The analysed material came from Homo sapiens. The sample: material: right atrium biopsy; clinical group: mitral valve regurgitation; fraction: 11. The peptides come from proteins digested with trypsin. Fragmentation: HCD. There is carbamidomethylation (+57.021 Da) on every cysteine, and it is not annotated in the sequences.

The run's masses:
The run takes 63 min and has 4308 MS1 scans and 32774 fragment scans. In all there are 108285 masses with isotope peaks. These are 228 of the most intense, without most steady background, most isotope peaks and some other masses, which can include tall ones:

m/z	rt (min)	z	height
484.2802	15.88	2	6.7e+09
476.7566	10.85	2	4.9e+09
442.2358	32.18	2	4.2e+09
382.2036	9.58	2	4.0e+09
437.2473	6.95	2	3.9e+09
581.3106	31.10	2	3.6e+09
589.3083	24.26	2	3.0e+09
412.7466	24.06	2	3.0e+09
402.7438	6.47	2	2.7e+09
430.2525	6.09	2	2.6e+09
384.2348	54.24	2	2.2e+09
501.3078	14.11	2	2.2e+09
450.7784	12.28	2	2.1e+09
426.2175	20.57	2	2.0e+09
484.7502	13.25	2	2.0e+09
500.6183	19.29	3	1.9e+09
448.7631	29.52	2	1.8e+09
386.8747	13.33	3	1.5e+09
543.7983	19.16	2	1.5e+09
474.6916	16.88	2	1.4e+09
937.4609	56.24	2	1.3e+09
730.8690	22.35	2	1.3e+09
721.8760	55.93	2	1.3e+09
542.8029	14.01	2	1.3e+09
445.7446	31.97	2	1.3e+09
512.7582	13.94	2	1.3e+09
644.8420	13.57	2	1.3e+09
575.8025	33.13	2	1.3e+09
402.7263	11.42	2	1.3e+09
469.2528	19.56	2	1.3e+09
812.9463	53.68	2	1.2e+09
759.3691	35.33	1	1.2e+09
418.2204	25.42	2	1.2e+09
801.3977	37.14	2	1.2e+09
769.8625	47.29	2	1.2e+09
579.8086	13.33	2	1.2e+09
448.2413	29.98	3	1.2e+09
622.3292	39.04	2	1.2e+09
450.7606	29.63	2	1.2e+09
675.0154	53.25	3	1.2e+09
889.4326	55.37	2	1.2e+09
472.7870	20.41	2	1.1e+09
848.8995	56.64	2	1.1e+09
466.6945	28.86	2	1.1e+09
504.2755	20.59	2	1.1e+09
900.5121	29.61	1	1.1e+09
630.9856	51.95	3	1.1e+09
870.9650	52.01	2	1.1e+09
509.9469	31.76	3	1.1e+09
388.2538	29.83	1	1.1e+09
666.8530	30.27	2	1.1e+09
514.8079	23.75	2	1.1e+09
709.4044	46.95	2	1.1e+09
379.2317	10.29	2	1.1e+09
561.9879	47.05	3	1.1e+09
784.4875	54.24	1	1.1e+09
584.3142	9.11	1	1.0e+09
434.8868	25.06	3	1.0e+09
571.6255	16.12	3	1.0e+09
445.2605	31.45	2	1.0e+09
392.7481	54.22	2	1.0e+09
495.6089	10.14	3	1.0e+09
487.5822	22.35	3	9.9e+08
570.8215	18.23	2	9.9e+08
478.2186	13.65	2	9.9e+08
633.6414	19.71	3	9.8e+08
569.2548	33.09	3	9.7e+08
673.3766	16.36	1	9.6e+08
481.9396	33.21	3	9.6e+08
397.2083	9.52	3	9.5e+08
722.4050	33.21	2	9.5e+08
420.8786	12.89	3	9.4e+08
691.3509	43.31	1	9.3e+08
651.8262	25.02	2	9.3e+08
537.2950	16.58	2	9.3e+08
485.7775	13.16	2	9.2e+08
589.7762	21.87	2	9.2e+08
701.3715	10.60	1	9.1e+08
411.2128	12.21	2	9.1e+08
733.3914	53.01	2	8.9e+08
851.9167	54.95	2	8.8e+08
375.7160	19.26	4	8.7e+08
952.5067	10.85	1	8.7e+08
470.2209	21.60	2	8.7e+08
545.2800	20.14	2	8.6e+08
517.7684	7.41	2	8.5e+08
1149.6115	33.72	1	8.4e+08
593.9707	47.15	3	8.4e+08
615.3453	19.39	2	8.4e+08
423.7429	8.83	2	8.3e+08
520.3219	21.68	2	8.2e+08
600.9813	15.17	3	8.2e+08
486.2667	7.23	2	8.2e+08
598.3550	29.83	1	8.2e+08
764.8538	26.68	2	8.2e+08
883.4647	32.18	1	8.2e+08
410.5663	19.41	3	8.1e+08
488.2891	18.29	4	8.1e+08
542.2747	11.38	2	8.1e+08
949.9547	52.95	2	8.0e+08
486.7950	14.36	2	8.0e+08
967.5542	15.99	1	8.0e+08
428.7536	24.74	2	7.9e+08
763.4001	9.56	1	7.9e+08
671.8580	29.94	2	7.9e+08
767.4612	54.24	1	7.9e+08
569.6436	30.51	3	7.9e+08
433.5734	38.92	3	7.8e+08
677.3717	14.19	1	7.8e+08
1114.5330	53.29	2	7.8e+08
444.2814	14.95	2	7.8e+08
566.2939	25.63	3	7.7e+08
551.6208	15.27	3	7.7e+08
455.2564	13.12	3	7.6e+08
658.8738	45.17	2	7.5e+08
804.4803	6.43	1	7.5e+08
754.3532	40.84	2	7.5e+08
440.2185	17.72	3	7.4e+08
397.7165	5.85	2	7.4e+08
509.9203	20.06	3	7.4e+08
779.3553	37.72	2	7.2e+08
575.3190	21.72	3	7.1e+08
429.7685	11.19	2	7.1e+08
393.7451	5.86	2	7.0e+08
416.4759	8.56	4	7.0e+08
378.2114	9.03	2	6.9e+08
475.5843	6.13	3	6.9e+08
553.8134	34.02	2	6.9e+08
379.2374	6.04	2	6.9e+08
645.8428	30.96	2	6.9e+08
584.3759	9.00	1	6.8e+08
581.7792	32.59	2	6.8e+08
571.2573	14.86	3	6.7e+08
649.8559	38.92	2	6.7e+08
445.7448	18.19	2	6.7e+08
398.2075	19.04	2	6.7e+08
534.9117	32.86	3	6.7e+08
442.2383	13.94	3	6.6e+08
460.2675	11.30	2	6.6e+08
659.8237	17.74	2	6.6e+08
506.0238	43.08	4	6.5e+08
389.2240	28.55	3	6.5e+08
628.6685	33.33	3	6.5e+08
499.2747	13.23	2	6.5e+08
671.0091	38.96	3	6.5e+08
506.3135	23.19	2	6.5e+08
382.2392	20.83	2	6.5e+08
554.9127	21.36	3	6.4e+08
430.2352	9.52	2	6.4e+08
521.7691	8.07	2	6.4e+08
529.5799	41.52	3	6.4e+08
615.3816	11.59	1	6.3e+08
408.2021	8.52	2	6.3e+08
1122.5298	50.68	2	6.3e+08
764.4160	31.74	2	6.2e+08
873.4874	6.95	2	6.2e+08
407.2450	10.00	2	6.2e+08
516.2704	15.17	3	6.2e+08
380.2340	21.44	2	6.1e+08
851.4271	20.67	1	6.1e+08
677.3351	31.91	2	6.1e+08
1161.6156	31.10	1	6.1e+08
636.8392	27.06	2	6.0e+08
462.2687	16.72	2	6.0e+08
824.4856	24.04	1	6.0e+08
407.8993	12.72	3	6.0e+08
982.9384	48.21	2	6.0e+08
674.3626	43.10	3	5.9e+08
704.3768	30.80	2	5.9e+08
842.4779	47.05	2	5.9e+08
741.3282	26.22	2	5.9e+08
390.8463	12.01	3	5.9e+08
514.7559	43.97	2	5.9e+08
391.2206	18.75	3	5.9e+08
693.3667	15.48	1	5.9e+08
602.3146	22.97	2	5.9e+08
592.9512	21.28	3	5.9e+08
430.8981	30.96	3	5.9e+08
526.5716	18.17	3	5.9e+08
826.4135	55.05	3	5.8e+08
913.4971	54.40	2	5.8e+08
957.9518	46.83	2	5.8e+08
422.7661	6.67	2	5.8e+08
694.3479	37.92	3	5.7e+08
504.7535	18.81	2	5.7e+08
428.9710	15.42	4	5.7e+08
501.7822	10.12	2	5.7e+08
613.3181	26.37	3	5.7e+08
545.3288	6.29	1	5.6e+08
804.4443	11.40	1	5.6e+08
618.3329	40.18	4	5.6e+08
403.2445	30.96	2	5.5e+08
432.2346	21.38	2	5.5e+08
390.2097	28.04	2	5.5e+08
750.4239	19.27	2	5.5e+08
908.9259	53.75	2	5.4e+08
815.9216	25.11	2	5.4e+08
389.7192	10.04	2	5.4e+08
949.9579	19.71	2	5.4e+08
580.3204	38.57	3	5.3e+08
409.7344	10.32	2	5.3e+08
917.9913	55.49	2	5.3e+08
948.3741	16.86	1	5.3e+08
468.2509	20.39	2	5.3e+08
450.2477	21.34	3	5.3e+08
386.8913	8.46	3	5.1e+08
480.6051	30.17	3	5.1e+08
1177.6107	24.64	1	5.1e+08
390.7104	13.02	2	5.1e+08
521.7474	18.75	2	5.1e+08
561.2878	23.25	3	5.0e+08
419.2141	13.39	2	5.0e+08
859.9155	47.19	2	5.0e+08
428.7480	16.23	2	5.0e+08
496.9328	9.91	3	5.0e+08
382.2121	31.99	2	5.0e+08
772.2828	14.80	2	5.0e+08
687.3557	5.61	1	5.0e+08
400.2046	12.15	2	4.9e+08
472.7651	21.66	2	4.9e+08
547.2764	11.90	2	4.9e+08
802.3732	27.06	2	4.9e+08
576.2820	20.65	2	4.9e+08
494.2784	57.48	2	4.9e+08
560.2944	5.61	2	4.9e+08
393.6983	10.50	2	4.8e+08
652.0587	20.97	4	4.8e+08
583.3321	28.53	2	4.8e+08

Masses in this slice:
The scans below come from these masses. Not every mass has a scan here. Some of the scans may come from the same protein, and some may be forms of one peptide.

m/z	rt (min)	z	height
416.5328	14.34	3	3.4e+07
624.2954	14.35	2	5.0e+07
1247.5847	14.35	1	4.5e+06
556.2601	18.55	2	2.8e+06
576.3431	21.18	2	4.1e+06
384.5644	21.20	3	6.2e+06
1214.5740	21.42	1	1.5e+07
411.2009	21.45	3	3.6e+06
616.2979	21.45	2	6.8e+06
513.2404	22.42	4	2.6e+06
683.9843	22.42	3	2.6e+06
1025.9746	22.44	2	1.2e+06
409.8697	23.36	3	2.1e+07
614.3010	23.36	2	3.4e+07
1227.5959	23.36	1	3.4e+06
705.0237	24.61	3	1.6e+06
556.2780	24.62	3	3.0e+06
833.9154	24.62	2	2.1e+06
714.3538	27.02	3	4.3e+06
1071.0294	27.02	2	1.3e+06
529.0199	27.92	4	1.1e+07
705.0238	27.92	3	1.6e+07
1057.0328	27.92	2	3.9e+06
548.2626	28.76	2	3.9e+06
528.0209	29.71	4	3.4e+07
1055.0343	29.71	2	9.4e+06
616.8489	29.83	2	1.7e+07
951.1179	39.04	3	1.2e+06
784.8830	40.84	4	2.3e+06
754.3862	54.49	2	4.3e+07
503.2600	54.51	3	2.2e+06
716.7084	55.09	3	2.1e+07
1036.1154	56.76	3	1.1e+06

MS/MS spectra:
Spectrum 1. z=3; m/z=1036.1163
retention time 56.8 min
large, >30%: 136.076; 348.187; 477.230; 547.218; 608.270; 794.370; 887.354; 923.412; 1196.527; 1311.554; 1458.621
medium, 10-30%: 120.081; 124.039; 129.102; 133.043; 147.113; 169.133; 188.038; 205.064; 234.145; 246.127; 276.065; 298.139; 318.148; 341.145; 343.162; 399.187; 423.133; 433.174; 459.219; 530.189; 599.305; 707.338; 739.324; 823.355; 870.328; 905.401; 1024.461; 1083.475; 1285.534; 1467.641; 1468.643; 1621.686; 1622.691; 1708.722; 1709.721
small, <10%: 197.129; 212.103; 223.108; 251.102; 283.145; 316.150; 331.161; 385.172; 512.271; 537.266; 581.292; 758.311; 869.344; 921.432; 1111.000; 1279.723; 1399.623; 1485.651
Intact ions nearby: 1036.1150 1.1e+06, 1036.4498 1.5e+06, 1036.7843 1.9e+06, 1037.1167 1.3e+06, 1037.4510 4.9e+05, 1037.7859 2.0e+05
Plausible peptides:
* GM[Oxidation]LDNPNEPVSDLSYFDCIESVMENSK, probability 0.99
Source protein: Talin-2 (TLN2, Q9Y4G6)
Fragment matches:
147.113	y1
234.145	y2
348.187	y3
477.230	y4
608.270	y5
707.338	y6
794.370	y7
923.412	y8
1196.527	y10
1311.554	y11
1458.621	y12
1621.686	y13
1708.722	y14
205.064	b2
318.148	b3
433.174	b4
547.218	b5
758.311	b7
887.354	b8
1083.475	b10
1285.534	b12
1485.651	b14
129.102	y1-H2O
331.161	y3-NH3
459.219	y4-H2O
905.401	y8-H2O
530.189	b5-NH3
823.355	b8-CH4SO
869.344	b8-H2O
870.328	b8-NH3
1467.641	b14-H2O
169.133	int PV-CO
197.129	int PV
212.103	int NP
223.108	int SY-CO
251.102	int SY
276.065	int DC
298.139	int SDL-H2O
316.150	int SDL
341.145	int PNE
343.162	int LDN
399.187	int PVSD
423.133	int FDC
512.271	int PVSDL
537.266	int PNEPV
599.305	int PVSDLS
120.081	immonium F
133.043	immonium C(cam)
136.076	immonium Y
1468.643	b14-H2O 13C
1622.691	y13 13C
1709.721	y14 13C

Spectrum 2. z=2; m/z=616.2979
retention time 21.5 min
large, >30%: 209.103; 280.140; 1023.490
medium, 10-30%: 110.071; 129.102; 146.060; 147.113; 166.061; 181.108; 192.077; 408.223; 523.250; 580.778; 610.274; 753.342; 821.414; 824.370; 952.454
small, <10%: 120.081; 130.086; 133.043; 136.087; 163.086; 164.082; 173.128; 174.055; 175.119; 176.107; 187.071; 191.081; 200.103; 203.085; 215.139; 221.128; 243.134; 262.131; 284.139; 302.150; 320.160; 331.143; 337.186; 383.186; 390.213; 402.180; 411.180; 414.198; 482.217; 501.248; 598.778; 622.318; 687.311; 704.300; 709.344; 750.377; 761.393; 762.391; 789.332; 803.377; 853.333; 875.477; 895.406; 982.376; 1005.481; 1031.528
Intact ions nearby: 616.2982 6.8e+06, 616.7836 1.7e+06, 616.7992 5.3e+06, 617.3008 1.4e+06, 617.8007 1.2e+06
Plausible peptides:
* AHAMAQVDAW[Trp->Kynurenin]K, probability 0.90
Source protein: Acyl-coenzyme A thioesterase 1 (ACOT1, Q86TX2) (or a close relative)
Fragment matches:
147.113	y1
337.186	y2
408.223	y3
523.250	y4
622.318	y5
750.377	y6
821.414	y7
952.454	y8
1023.490	y9
580.778	y10²⁺
209.103	b2
280.140	b3
411.180	b4
482.217	b5
610.274	b6
709.344	b7
824.370	b8
895.406	b9
129.102	y1-H2O
130.086	y1-NH3
320.160	y2-NH3
390.213	y3-H2O
1005.481	y9-H2O
262.131	b3-H2O
181.108	a2
383.186	a4
187.071	int DA
200.103	int AQ
203.085	int AM
331.143	int MAQ
402.180	int AMAQ
414.198	int AQVD
110.071	immonium H

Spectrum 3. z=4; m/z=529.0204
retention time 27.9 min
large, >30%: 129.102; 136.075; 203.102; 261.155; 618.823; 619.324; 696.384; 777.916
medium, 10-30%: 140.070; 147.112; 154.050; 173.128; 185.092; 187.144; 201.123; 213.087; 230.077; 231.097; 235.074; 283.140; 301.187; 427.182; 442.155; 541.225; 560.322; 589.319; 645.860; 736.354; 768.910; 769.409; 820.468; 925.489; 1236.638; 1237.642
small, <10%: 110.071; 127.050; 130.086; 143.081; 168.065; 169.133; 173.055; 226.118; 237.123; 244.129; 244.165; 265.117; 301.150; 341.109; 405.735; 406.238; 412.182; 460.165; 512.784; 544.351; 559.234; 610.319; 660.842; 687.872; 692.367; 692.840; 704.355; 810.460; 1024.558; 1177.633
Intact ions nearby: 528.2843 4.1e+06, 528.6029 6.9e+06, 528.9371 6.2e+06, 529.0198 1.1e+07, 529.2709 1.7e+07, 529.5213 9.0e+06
Plausible peptides:
* TEGDGVYTLNDKKQW[Trp->Kynurenin]INK, probability 0.75
Source protein: Haptoglobin (HP, P00738) (or a close relative), if the peptide is right
Fragment matches:
147.112	y1
261.155	y2
692.367	y5
820.468	y6
1177.633	y9
589.319	y9²⁺
645.860	y10²⁺
696.384	y11²⁺
777.916	y12²⁺
231.097	b2
460.165	b5
559.234	b6
129.102	y1-H2O
130.086	y1-NH3
244.129	y2-NH3
687.872	y11-NH3²⁺
768.910	y12-H2O²⁺
769.409	y12-NH3²⁺
213.087	b2-H2O
442.155	b5-H2O
541.225	b6-H2O
203.102	a2
173.055	int GD
230.077	int ND
237.123	int YT-CO
265.117	int YT
560.322	int KQW[Trp->Kynurenin]I
136.075	immonium Y

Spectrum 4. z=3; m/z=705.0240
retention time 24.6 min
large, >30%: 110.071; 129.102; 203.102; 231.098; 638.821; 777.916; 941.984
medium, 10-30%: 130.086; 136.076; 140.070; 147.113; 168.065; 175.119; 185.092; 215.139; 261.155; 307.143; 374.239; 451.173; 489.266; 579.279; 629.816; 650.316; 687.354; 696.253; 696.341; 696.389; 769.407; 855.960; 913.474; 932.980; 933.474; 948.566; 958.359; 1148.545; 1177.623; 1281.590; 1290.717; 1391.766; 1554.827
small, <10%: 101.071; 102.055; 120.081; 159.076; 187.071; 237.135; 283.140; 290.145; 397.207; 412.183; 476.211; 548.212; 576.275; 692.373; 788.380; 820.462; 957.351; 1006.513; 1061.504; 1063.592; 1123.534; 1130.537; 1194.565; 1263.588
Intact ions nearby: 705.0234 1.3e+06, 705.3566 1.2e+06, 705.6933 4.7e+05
Plausible peptides:
* TEGDGVYTLNDKKQW[Trp->Kynurenin]INK, probability 0.90
Source protein: Haptoglobin (HP, P00738) (or a close relative)
Fragment matches:
147.113	y1
261.155	y2
374.239	y3
692.373	y5
820.462	y6
948.566	y7
1063.592	y8
1177.623	y9
1290.717	y10
1391.766	y11
696.389	y11²⁺
1554.827	y12
777.916	y12²⁺
855.960	y14²⁺
913.474	y15²⁺
941.984	y16²⁺
1006.513	y17²⁺
231.098	b2
129.102	y1-H2O
130.086	y1-NH3
769.407	y12-NH3²⁺
932.980	y16-H2O²⁺
933.474	y16-NH3²⁺
203.102	a2
159.076	int EG-CO
187.071	int EG
215.139	int TL
101.071	immonium Q
102.055	immonium E
136.076	immonium Y

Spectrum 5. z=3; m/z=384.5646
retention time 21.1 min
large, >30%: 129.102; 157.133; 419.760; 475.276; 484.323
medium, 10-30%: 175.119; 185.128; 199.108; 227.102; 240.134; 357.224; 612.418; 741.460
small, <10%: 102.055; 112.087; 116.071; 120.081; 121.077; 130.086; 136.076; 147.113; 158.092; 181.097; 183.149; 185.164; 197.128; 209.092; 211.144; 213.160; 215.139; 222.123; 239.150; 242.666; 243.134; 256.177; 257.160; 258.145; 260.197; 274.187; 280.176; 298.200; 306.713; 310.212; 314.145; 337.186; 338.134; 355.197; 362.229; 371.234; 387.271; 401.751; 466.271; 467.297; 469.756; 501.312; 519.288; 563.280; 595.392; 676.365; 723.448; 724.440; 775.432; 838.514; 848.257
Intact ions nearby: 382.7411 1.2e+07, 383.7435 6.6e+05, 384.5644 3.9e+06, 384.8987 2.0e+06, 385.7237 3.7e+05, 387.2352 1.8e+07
Plausible peptides:
* ALEPEKPLVR, probability 0.99
Source protein: Acyl-coenzyme A thioesterase 1 (ACOT1, Q86TX2) (or a close relative)
Fragment matches:
175.119	y1
274.187	y2
387.271	y3
484.323	y4
242.666	y4²⁺
612.418	y5
306.713	y5²⁺
741.460	y6
371.234	y6²⁺
838.514	y7
419.760	y7²⁺
280.176	y7³⁺
185.128	b2
158.092	y1-NH3
256.177	y2-H2O
257.160	y2-NH3
467.297	y4-NH3
595.392	y5-NH3
298.200	y5-NH3²⁺
723.448	y6-H2O
724.440	y6-NH3
362.229	y6-H2O²⁺
475.276	y8-H2O²⁺
157.133	a2
183.149	int PL-CO
185.164	int LV-CO
199.108	int EP-CO
209.092	int EP-H2O
211.144	int PL
213.160	int LV
215.139	int LE-CO
227.102	int EP
240.134	int EK-H2O
243.134	int LE
258.145	int EK
310.212	int PLV
337.186	int PEK-H2O
355.197	int PEK
102.055	immonium E
112.087	immonium R-NH3

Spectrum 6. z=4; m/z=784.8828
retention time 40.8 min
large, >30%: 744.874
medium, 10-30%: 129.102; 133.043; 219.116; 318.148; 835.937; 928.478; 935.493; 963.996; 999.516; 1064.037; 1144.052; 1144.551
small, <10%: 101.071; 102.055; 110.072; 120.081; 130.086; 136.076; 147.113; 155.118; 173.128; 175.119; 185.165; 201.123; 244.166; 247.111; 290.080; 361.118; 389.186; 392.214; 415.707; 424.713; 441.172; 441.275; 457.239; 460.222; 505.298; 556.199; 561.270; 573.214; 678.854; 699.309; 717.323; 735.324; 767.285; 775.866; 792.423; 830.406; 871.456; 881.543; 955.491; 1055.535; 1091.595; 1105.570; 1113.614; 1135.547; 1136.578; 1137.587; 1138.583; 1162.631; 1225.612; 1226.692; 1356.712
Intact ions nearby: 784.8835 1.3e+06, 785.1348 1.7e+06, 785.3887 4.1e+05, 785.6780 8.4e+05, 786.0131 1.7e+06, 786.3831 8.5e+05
Plausible peptides:
* M[Oxidation]VAAATSSLCEAANASVQGHASEEKLISSAK selected as M+2, probability 0.99
Source protein: Talin-2 (TLN2, Q9Y4G6)
Fragment matches:
147.113	y1
392.214	y4
505.298	y5
1091.595	y10
1162.631	y11
1356.712	y13
678.854	y13²⁺
792.423	y15²⁺
835.937	y16²⁺
871.456	y17²⁺
928.478	y18²⁺
963.996	y19²⁺
999.516	y20²⁺
1064.037	y21²⁺
1144.052	y22²⁺
247.111	b2
318.148	b3
389.186	b4
460.222	b5
561.270	b6
129.102	y1-H2O
130.086	y1-NH3
201.123	y2-NH3
955.491	y19-NH3²⁺
1135.547	y22-NH3²⁺
717.323	b8-H2O
830.406	b9-H2O
219.116	a2
290.080	int CE
361.118	int CEA
101.071	immonium Q
102.055	immonium E
110.072	immonium H
133.043	immonium C(cam)
1144.551	y22²⁺ 13C

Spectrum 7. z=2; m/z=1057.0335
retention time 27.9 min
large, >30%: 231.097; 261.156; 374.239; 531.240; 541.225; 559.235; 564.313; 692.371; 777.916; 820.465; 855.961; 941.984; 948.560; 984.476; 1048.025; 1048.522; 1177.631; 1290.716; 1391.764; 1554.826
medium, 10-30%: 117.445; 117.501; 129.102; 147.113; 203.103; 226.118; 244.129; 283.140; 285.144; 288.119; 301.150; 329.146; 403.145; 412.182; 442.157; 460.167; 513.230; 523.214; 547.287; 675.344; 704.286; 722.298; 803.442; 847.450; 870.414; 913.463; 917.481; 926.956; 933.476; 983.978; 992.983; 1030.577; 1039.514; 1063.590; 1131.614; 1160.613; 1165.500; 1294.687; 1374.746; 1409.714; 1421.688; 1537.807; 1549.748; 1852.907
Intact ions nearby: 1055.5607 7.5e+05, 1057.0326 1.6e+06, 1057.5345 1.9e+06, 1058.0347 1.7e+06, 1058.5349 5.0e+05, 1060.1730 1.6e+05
The same neutral mass as scan 4, in a different charge state, but 3 min later. Recurring here: that scan's y8, y9, y10, y11, y12, y12²⁺, y14²⁺ and y16²⁺.
Plausible peptides:
* TEGDGVYTLNDKKQW[Trp->Kynurenin]INK, probability 0.90
Source protein: Haptoglobin (HP, P00738) (or a close relative)
Fragment matches:
147.113	y1
261.156	y2
374.239	y3
564.313	y4
692.371	y5
820.465	y6
948.560	y7
1063.590	y8
1177.631	y9
1290.716	y10
1391.764	y11
1554.826	y12
777.916	y12²⁺
855.961	y14²⁺
941.984	y16²⁺
231.097	b2
288.119	b3
403.145	b4
460.167	b5
559.235	b6
722.298	b7
1165.500	b11
1421.688	b13
1549.748	b14
870.414	b15²⁺
1852.907	b16
926.956	b16²⁺
983.978	b17²⁺
129.102	y1-H2O
244.129	y2-NH3
547.287	y4-NH3
675.344	y5-NH3
803.442	y6-NH3
1160.613	y9-NH3
1374.746	y11-NH3
1537.807	y12-NH3
847.450	y14-NH3²⁺
933.476	y16-NH3²⁺
442.157	b5-H2O
541.225	b6-H2O
704.286	b7-H2O
203.103	a2
531.240	a6
1048.025	precursor-H2O²⁺
1048.522	precursor-NH3²⁺
329.146	int GDGV
984.476	b17²⁺ 13C

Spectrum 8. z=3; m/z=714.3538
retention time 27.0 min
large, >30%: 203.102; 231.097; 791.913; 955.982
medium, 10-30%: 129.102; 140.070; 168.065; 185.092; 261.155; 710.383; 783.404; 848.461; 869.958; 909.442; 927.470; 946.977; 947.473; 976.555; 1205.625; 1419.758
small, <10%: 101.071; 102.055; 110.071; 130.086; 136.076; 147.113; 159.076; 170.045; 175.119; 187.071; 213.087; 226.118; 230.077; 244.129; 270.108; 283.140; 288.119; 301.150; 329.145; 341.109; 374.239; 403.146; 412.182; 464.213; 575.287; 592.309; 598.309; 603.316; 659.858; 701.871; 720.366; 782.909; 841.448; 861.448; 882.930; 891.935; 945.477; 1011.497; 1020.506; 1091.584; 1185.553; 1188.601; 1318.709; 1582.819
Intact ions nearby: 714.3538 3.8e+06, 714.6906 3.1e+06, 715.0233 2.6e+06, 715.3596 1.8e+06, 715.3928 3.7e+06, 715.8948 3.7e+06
Relative to scan 7, this peptide measures about 27.99 Da heavier. The peaks in common include that scan's b2, b3, b4, y1, y2 and y3. Shifted by that mass: scan 7's y4 to 592.309, y5 to 720.366, y6 to 848.461, y7 to 976.555, y8 to 1091.584.
Plausible peptides:
* TEGDGVYTLNDKKQW[Dioxidation]INK, probability 0.90
Source protein: Haptoglobin (HP, P00738) (or a close relative)
Fragment matches:
147.113	y1
261.155	y2
374.239	y3
592.309	y4
720.366	y5
848.461	y6
976.555	y7
1091.584	y8
1205.625	y9
603.316	y9²⁺
1318.709	y10
659.858	y10²⁺
1419.758	y11
710.383	y11²⁺
1582.819	y12
791.913	y12²⁺
841.448	y13²⁺
869.958	y14²⁺
927.470	y15²⁺
955.982	y16²⁺
1020.506	y17²⁺
231.097	b2
288.119	b3
403.146	b4
129.102	y1-H2O
130.086	y1-NH3
244.129	y2-NH3
575.287	y4-NH3
1188.601	y9-NH3
701.871	y11-NH3²⁺
782.909	y12-H2O²⁺
783.404	y12-NH3²⁺
861.448	y14-NH3²⁺
946.977	y16-H2O²⁺
947.473	y16-NH3²⁺
1011.497	y17-H2O²⁺
213.087	b2-H2O
270.108	b3-H2O
203.102	a2
159.076	int EG-CO
187.071	int EG
230.077	int ND
329.145	int GDGV
101.071	immonium Q
102.055	immonium E
136.076	immonium Y

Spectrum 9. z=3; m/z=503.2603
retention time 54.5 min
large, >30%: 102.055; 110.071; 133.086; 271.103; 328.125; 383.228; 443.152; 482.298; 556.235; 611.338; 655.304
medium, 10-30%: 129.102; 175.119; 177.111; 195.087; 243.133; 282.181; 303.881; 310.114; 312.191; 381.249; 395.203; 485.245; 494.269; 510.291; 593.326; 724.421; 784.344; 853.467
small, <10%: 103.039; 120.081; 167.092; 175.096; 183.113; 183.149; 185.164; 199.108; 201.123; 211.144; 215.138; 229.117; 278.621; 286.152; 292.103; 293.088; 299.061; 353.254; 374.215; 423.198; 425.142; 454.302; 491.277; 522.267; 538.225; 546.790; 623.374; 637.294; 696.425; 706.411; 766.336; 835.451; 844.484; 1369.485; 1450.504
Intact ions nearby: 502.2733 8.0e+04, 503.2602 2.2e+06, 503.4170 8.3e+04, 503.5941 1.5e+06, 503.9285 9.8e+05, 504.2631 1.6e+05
Plausible peptides:
* TPLAVELEVLDGHD, probability 0.99
Source protein: Acyl-coenzyme A thioesterase 1 (ACOT1, Q86TX2) (or a close relative)
Fragment matches:
271.103	y2
328.125	y3
443.152	y4
556.235	y5
278.621	y5²⁺
655.304	y6
784.344	y7
199.108	b2
312.191	b3
383.228	b4
482.298	b5
611.338	b6
724.421	b7
853.467	b8
310.114	y3-H2O
425.142	y4-H2O
538.225	y5-H2O
637.294	y6-H2O
766.336	y7-H2O
593.326	b6-H2O
706.411	b7-H2O
835.451	b8-H2O
454.302	a5
696.425	a7
167.092	int GH-CO
183.149	int PL-CO
195.087	int GH
201.123	int VE-CO
211.144	int PL
215.138	int EL-CO
229.117	int VE
243.133	int EL
282.181	int PLA
381.249	int PLAV
423.198	int LDGH
510.291	int PLAVE
623.374	int PLAVEL
102.055	immonium E
110.071	immonium H

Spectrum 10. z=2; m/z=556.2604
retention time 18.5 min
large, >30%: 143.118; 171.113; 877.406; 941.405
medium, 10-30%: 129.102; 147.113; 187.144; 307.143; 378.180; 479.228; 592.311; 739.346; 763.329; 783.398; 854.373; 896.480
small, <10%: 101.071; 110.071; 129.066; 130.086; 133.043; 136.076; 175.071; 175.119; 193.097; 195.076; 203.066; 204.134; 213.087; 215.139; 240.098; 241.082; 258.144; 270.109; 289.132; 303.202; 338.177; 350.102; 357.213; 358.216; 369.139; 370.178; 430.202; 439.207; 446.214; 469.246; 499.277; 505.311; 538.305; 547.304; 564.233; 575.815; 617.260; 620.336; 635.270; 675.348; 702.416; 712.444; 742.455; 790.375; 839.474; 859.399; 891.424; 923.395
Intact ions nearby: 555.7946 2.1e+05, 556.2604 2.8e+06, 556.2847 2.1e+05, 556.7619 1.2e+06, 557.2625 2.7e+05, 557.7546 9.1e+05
Plausible peptides:
* AVSDM[Oxidation]LTACK, probability 0.99
Source protein: Talin-2 (TLN2, Q9Y4G6)
Fragment matches:
147.113	y1
307.143	y2
378.180	y3
479.228	y4
592.311	y5
739.346	y6
370.178	y6²⁺
854.373	y7
941.405	y8
171.113	b2
258.144	b3
129.102	y1-H2O
130.086	y1-NH3
289.132	y2-H2O
675.348	y6-CH4SO
338.177	y6-CH4SO²⁺
790.375	y7-CH4SO
877.406	y8-CH4SO
923.395	y8-H2O
143.118	a2
175.071	int SD-CO
187.144	int LT-CO
203.066	int SD
215.139	int LT
350.102	int SDM[Oxidation]
133.043	immonium C(cam)

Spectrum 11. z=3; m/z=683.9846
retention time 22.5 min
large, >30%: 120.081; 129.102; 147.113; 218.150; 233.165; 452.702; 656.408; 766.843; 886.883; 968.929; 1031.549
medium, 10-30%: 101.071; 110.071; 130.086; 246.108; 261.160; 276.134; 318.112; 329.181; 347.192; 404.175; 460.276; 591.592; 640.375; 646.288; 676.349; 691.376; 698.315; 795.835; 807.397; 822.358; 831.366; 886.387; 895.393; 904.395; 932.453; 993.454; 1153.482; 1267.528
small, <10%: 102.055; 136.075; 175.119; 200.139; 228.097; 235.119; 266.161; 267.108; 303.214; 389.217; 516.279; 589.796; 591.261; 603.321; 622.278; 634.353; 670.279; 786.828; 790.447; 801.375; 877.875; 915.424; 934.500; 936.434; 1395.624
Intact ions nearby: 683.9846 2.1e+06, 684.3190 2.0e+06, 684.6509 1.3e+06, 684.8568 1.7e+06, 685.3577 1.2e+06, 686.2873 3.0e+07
Plausible peptides:
* IFQEHKNCGEMSEIEAK, probability 0.99
Source protein: Talin-2 (TLN2, Q9Y4G6)
Fragment matches:
147.113	y1
218.150	y2
347.192	y3
460.276	y4
676.349	y6
807.397	y7
936.434	y8
993.454	y9
1153.482	y10
1267.528	y11
1395.624	y12
698.315	y12²⁺
766.843	y13²⁺
831.366	y14²⁺
895.393	y15²⁺
968.929	y16²⁺
646.288	y16³⁺
261.160	b2
389.217	b3
622.278	b10²⁺
795.835	b13²⁺
129.102	y1-H2O
130.086	y1-NH3
200.139	y2-H2O
329.181	y3-H2O
822.358	y14-H2O²⁺
886.387	y15-H2O²⁺
886.883	y15-NH3²⁺
786.828	b13-H2O²⁺
233.165	a2
266.161	int HK
267.108	int EH
276.134	int FQ
318.112	int GEM
101.071	immonium Q
102.055	immonium E
110.071	immonium H
120.081	immonium F
Apparently also in the isolation window: STM[Oxidation]PGSVGPQVYK (2+, m/z 683.84): y5 634.353, y6 691.376, y7 790.447, y9 934.500, y10 1031.549

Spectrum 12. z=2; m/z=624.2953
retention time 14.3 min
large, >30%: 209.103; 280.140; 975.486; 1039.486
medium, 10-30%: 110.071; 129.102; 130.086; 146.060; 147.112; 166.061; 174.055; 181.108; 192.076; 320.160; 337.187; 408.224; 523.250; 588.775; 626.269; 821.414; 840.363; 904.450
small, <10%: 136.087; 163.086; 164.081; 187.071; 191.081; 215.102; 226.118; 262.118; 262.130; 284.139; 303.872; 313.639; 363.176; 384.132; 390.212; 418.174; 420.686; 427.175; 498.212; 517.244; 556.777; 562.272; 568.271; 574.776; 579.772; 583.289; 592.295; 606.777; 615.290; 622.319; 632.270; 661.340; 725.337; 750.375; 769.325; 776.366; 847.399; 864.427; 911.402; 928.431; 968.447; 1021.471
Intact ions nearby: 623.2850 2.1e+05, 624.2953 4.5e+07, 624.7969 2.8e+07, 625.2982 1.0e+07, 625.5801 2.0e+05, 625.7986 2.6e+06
Compared with scan 2, the neutral mass is about 15.99 Da heavier. Recurring here: scan 2's b3, y1, y2, y3, y4, y5, y6 and y7. Moved by the same mass: that scan's b4 to 427.175, b5 to 498.212, b6 to 626.269, b7 to 725.337, b8 to 840.363.
Plausible peptides:
* AHAM[Oxidation]AQVDAW[Trp->Kynurenin]K, probability 0.90
Source protein: Acyl-coenzyme A thioesterase 1 (ACOT1, Q86TX2) (or a close relative)
Fragment matches:
147.112	y1
337.187	y2
408.224	y3
523.250	y4
622.319	y5
750.375	y6
821.414	y7
968.447	y8
1039.486	y9
588.775	y10²⁺
209.103	b2
280.140	b3
427.175	b4
498.212	b5
626.269	b6
313.639	b6²⁺
725.337	b7
363.176	b7²⁺
840.363	b8
420.686	b8²⁺
911.402	b9
129.102	y1-H2O
130.086	y1-NH3
320.160	y2-NH3
390.212	y3-H2O
904.450	y8-CH4SO
975.486	y9-CH4SO
1021.471	y9-H2O
556.777	y10-CH4SO²⁺
579.772	y10-H2O²⁺
262.130	b3-H2O
562.272	b6-CH4SO
661.340	b7-CH4SO
776.366	b8-CH4SO
847.399	b9-CH4SO
181.108	a2
592.295	precursor-CH4SO²⁺
615.290	precursor-H2O²⁺
187.071	int DA
215.102	int VD
262.118	int AW[Trp->Kynurenin]
418.174	int AM[Oxidation]AQ
110.071	immonium H

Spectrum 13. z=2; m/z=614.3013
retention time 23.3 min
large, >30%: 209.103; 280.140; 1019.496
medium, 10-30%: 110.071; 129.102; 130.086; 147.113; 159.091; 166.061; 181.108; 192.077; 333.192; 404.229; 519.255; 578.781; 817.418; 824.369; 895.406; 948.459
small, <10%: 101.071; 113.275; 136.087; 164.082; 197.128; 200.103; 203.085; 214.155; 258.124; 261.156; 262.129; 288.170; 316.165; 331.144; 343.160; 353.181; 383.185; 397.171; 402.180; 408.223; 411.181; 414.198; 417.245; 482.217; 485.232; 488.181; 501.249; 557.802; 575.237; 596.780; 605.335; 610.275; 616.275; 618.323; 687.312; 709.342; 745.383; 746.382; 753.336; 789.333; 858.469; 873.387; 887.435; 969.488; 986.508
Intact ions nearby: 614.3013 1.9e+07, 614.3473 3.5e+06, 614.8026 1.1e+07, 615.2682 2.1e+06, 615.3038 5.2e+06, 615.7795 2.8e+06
Compared with scan 2, the neutral mass is about 3.99 Da lighter. The peaks in common include scan 2's b3, b4, b5, b6, b7, b8, b9 and y1. Shifted by that mass: scan 2's y2 to 333.192, y3 to 404.229, y4 to 519.255, y5 to 618.323, y6 to 746.382.
Plausible peptides:
* AHAMAQVDAWK, probability 0.99
Source protein: Acyl-coenzyme A thioesterase 1 (ACOT1, Q86TX2) (or a close relative)
Fragment matches:
147.113	y1
333.192	y2
404.229	y3
519.255	y4
618.323	y5
746.382	y6
817.418	y7
948.459	y8
1019.496	y9
578.781	y10²⁺
209.103	b2
280.140	b3
411.181	b4
482.217	b5
610.275	b6
709.342	b7
824.369	b8
895.406	b9
129.102	y1-H2O
130.086	y1-NH3
316.165	y2-NH3
501.249	y4-H2O
262.129	b3-H2O
181.108	a2
383.185	a4
200.103	int AQ
203.085	int AM
258.124	int AW
331.144	int MAQ
343.160	int QVD
402.180	int AMAQ
414.198	int AQVD
101.071	immonium Q
110.071	immonium H
159.091	immonium W

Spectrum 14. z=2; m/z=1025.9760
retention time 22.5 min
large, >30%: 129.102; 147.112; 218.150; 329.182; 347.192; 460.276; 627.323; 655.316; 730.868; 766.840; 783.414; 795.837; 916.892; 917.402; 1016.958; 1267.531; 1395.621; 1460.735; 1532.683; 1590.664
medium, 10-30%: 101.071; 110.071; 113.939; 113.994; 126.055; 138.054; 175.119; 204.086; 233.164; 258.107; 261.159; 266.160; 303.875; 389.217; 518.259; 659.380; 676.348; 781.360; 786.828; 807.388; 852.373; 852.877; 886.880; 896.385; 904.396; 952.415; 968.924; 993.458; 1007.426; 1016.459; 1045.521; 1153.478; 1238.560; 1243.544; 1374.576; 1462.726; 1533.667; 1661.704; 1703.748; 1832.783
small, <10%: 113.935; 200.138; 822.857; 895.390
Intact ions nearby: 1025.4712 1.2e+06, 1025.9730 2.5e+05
Plausible peptides:
* IFQEHKNCGEMSEIEAK selected as M+1, probability 0.99
Source protein: Talin-2 (TLN2, Q9Y4G6)
Fragment matches:
147.112	y1
218.150	y2
347.192	y3
460.276	y4
676.348	y6
807.388	y7
993.458	y9
1153.478	y10
1267.531	y11
1395.621	y12
1532.683	y13
766.840	y13²⁺
1661.704	y14
895.390	y15²⁺
968.924	y16²⁺
261.159	b2
389.217	b3
518.259	b4
655.316	b5
783.414	b6
1243.544	b10
1374.576	b11
1590.664	b13
795.837	b13²⁺
1703.748	b14
852.373	b14²⁺
1832.783	b15
916.892	b15²⁺
952.415	b16²⁺
129.102	y1-H2O
200.138	y2-H2O
329.182	y3-H2O
822.857	y14-NH3²⁺
886.880	y15-NH3²⁺
786.828	b13-H2O²⁺
233.164	a2
627.323	a5
1016.459	precursor-H2O²⁺
1016.958	precursor-NH3²⁺
258.107	int QE
266.160	int HK
101.071	immonium Q
110.071	immonium H
852.877	b14²⁺ 13C
917.402	b15²⁺ 13C

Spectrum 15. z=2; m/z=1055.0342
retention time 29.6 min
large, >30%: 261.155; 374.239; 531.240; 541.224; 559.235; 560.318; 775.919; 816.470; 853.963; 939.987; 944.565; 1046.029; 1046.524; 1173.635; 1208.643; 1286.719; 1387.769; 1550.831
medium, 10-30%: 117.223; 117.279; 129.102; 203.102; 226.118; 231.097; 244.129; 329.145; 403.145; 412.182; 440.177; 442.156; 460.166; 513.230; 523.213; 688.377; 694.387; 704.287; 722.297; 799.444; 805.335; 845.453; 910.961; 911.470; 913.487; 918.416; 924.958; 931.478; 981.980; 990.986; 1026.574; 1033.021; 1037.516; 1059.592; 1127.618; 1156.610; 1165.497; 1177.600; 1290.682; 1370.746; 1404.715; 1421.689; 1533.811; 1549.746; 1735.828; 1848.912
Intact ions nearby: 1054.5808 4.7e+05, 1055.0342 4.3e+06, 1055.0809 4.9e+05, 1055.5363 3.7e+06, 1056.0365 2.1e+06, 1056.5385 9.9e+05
Relative to scan 4, this peptide measures about 4.00 Da lighter. The peaks in common include that scan's b2, y2 and y3. Shifted by that mass: scan 4's y5 to 688.377, y6 to 816.470, y7 to 944.565, y8 to 1059.592, y9 to 1173.635.
Plausible peptides:
* TEGDGVYTLNDKKQWINK, probability 0.99
Source protein: Haptoglobin (HP, P00738) (or a close relative)
Fragment matches:
261.155	y2
374.239	y3
560.318	y4
688.377	y5
816.470	y6
944.565	y7
1059.592	y8
1173.635	y9
1286.719	y10
1387.769	y11
694.387	y11²⁺
1550.831	y12
775.919	y12²⁺
853.963	y14²⁺
911.470	y15²⁺
939.987	y16²⁺
231.097	b2
403.145	b4
460.166	b5
559.235	b6
722.297	b7
1165.497	b11
1421.689	b13
1549.746	b14
1735.828	b15
1848.912	b16
924.958	b16²⁺
981.980	b17²⁺
129.102	y1-H2O
244.129	y2-NH3
799.444	y6-NH3
1156.610	y9-NH3
1370.746	y11-NH3
1533.811	y12-NH3
845.453	y14-NH3²⁺
931.478	y16-NH3²⁺
442.156	b5-H2O
541.224	b6-H2O
704.287	b7-H2O
805.335	b8-H2O
918.416	b9-H2O
203.102	a2
531.240	a6
1046.029	precursor-H2O²⁺
1046.524	precursor-NH3²⁺
329.145	int GDGV

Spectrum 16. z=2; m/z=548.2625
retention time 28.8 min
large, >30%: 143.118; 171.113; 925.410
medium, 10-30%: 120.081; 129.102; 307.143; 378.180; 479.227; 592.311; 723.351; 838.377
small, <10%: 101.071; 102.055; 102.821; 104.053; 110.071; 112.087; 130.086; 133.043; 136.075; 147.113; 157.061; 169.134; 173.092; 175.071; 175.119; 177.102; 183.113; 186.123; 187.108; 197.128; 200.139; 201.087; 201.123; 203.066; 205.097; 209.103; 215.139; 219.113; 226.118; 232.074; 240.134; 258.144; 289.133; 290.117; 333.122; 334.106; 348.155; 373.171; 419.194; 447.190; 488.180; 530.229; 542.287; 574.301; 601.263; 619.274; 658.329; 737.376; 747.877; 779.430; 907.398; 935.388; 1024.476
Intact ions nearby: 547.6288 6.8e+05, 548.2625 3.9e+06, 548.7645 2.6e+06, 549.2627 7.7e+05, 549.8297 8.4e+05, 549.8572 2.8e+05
Relative to scan 10, the neutral mass is about 16.00 Da lighter. Recurring here: that scan's b2, b3, y1, y2, y3, y4 and y5. Shifted by that mass: that scan's y6 to 723.351, y7 to 838.377, y8 to 925.410.
Plausible peptides:
* AVSDMLTACK, probability 0.99
Source protein: Talin-2 (TLN2, Q9Y4G6)
Fragment matches:
147.113	y1
307.143	y2
378.180	y3
479.227	y4
592.311	y5
723.351	y6
838.377	y7
925.410	y8
1024.476	y9
171.113	b2
258.144	b3
373.171	b4
129.102	y1-H2O
130.086	y1-NH3
289.133	y2-H2O
290.117	y2-NH3
574.301	y5-H2O
907.398	y8-H2O
240.134	b3-H2O
143.118	a2
173.092	int TA
175.071	int SD-CO
187.108	int VS
197.128	int LT-H2O
203.066	int SD
215.139	int LT
232.074	int AC
333.122	int TAC
334.106	int SDM
447.190	int SDML
104.053	immonium M
133.043	immonium C(cam)

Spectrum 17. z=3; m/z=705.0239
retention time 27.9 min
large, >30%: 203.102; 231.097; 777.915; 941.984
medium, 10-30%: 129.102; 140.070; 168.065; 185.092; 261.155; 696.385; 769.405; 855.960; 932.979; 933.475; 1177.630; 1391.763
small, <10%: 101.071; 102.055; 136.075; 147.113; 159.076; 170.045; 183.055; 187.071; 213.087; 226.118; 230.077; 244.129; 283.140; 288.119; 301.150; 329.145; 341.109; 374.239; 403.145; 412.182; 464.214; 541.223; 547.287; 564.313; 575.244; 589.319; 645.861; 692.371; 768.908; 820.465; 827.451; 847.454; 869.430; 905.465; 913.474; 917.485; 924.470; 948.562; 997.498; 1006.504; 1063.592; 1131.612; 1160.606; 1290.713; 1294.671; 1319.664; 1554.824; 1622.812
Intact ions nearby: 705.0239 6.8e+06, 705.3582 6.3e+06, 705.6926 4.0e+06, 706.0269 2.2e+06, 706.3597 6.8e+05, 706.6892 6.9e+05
Same precursor as scan 4, but 3 min later. Recurring here: that scan's y11, y11²⁺, y12, y12²⁺, y14²⁺, y15²⁺, y16²⁺ and y17²⁺.
Plausible peptides:
* TEGDGVYTLNDKKQW[Trp->Kynurenin]INK, probability 0.90
Source protein: Haptoglobin (HP, P00738) (or a close relative)
Fragment matches:
147.113	y1
261.155	y2
374.239	y3
564.313	y4
692.371	y5
820.465	y6
948.562	y7
1063.592	y8
1177.630	y9
589.319	y9²⁺
1290.713	y10
645.861	y10²⁺
1391.763	y11
696.385	y11²⁺
1554.824	y12
777.915	y12²⁺
827.451	y13²⁺
855.960	y14²⁺
913.474	y15²⁺
941.984	y16²⁺
1006.504	y17²⁺
231.097	b2
288.119	b3
403.145	b4
129.102	y1-H2O
244.129	y2-NH3
547.287	y4-NH3
1160.606	y9-NH3
768.908	y12-H2O²⁺
769.405	y12-NH3²⁺
847.454	y14-NH3²⁺
932.979	y16-H2O²⁺
933.475	y16-NH3²⁺
997.498	y17-H2O²⁺
213.087	b2-H2O
541.223	b6-H2O
203.102	a2
159.076	int EG-CO
187.071	int EG
230.077	int ND
329.145	int GDGV
101.071	immonium Q
102.055	immonium E
136.075	immonium Y

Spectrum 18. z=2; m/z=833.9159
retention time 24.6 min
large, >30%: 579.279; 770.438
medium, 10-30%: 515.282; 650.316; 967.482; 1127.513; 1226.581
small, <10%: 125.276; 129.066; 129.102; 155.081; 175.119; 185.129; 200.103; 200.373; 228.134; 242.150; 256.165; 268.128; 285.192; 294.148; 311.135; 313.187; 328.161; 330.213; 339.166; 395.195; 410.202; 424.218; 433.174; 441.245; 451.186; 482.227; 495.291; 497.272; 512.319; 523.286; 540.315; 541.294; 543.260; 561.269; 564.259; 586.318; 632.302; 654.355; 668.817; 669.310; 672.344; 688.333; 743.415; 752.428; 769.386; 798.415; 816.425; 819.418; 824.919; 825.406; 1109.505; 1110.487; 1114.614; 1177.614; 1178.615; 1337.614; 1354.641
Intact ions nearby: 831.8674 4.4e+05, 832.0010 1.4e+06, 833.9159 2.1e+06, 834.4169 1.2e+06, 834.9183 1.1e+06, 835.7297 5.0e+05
Plausible peptides:
* AGALQVCPTDSYTKR, probability 0.99
Source protein: Talin-2 (TLN2, Q9Y4G6)
Fragment matches:
175.119	y1
654.355	y5
769.386	y6
967.482	y8
1127.513	y9
564.259	y9²⁺
1226.581	y10
1354.641	y11
129.066	b2
200.103	b3
313.187	b4
441.245	b5
540.315	b6
1109.505	y9-H2O
1110.487	y9-NH3
1337.614	y11-NH3
668.817	y11-H2O²⁺
669.310	y11-NH3²⁺
424.218	b5-NH3
523.286	b6-NH3
285.192	a4
512.319	a6
825.406	precursor-NH3²⁺
242.150	int GAL

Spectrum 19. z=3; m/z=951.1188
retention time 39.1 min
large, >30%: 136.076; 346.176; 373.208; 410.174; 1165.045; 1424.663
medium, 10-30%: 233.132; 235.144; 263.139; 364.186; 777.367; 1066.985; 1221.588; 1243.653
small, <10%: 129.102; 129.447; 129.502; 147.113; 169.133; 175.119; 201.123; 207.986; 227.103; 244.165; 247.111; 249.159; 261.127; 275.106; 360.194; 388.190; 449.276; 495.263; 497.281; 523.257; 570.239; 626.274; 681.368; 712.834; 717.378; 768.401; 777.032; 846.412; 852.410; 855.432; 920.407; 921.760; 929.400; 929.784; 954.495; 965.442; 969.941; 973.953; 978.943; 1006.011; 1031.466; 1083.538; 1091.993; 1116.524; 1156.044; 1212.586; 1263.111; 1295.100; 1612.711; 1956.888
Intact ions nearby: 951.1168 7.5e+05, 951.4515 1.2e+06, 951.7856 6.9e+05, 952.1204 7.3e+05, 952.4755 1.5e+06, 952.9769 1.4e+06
Plausible peptides:
* YVM[Oxidation]LPVADQDQCIRHYEGSTVPEK, probability 0.99
Source protein: Haptoglobin (HP, P00738)
Fragment matches:
147.113	y1
373.208	y3
717.378	y7
846.412	y8
852.410	y14²⁺
973.953	y16²⁺
1031.466	y17²⁺
1066.985	y18²⁺
1116.524	y19²⁺
1165.045	y20²⁺
1221.588	y21²⁺
1295.100	y22²⁺
263.139	b2
410.174	b3
523.257	b4
129.102	y1-H2O
965.442	y16-NH3²⁺
1156.044	y20-H2O²⁺
1212.586	y21-H2O²⁺
1263.111	y22-CH4SO²⁺
346.176	b3-CH4SO
235.144	a2
495.263	a4
929.784	precursor-CH4SO³⁺
201.123	int TV
227.103	int PE
233.132	int M[Oxidation]L-CO
247.111	int VM[Oxidation]
261.127	int M[Oxidation]L
360.194	int VM[Oxidation]L
626.274	int PVADQD
136.076	immonium Y

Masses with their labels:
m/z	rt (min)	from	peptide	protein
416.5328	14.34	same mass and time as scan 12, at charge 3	AHAM[Oxidation]AQVDAW[Trp->Kynurenin]K	ACOT1 (or a close relative)
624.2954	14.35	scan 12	AHAM[Oxidation]AQVDAW[Trp->Kynurenin]K	ACOT1 (or a close relative)
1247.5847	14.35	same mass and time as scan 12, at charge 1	AHAM[Oxidation]AQVDAW[Trp->Kynurenin]K	ACOT1 (or a close relative)
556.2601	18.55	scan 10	AVSDM[Oxidation]LTACK	TLN2
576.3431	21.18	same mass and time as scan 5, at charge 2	ALEPEKPLVR	ACOT1 (or a close relative)
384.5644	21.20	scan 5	ALEPEKPLVR	ACOT1 (or a close relative)
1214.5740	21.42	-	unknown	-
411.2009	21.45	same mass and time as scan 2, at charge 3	AHAMAQVDAW[Trp->Kynurenin]K	ACOT1 (or a close relative)
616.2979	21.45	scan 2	AHAMAQVDAW[Trp->Kynurenin]K	ACOT1 (or a close relative)
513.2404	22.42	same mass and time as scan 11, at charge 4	IFQEHKNCGEMSEIEAK	TLN2
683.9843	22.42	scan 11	IFQEHKNCGEMSEIEAK	TLN2
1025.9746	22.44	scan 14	IFQEHKNCGEMSEIEAK selected as M+1	TLN2
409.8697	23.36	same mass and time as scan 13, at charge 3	AHAMAQVDAWK	ACOT1 (or a close relative)
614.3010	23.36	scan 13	AHAMAQVDAWK	ACOT1 (or a close relative)
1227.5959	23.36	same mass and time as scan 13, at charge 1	AHAMAQVDAWK	ACOT1 (or a close relative)
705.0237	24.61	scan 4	TEGDGVYTLNDKKQW[Trp->Kynurenin]INK	HP (or a close relative)
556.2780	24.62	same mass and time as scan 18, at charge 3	AGALQVCPTDSYTKR	TLN2
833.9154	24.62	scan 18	AGALQVCPTDSYTKR	TLN2
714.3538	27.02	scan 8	TEGDGVYTLNDKKQW[Dioxidation]INK	HP (or a close relative)
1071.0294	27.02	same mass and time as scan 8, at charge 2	TEGDGVYTLNDKKQW[Dioxidation]INK	HP (or a close relative)
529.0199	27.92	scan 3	TEGDGVYTLNDKKQW[Trp->Kynurenin]INK (uncertain)	HP (or a close relative), if the peptide is right
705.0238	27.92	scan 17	TEGDGVYTLNDKKQW[Trp->Kynurenin]INK	HP (or a close relative)
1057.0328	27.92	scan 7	TEGDGVYTLNDKKQW[Trp->Kynurenin]INK	HP (or a close relative)
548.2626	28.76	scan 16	AVSDMLTACK	TLN2
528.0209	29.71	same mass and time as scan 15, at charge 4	TEGDGVYTLNDKKQWINK	HP (or a close relative)
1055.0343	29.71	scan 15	TEGDGVYTLNDKKQWINK	HP (or a close relative)
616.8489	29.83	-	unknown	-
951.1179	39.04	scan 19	YVM[Oxidation]LPVADQDQCIRHYEGSTVPEK	HP
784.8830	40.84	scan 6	M[Oxidation]VAAATSSLCEAANASVQGHASEEKLISSAK selected as M+2	TLN2
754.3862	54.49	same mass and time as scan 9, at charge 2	TPLAVELEVLDGHD	ACOT1 (or a close relative)
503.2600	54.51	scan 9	TPLAVELEVLDGHD	ACOT1 (or a close relative)
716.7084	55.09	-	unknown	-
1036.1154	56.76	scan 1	GM[Oxidation]LDNPNEPVSDLSYFDCIESVMENSK	TLN2

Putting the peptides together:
- Scans 1, 6, 10, 11, 14, 16 and 18: 5 peptides of Talin-2 (TLN2, Q9Y4G6). These scans cover residues 282-298, 1377-1403, 1935-1949, 2212-2221 and 2400-2430 of its 2542 residues.
- Scans 2, 5, 9, 12 and 13: 3 peptides of Acyl-coenzyme A thioesterase 1 (ACOT1, Q86TX2). These scans cover residues 83-92, 100-113 and 390-400 of its 421 residues. Each could also come from a close relative.
- Scans 4, 7, 8, 15, 17 and 19: 2 peptides of Haptoglobin (HP, P00738). These scans cover residues 60-77 and 298-321 of its 406 residues. 1 of the peptides could also come from a close relative. Scan 3 may belong here too.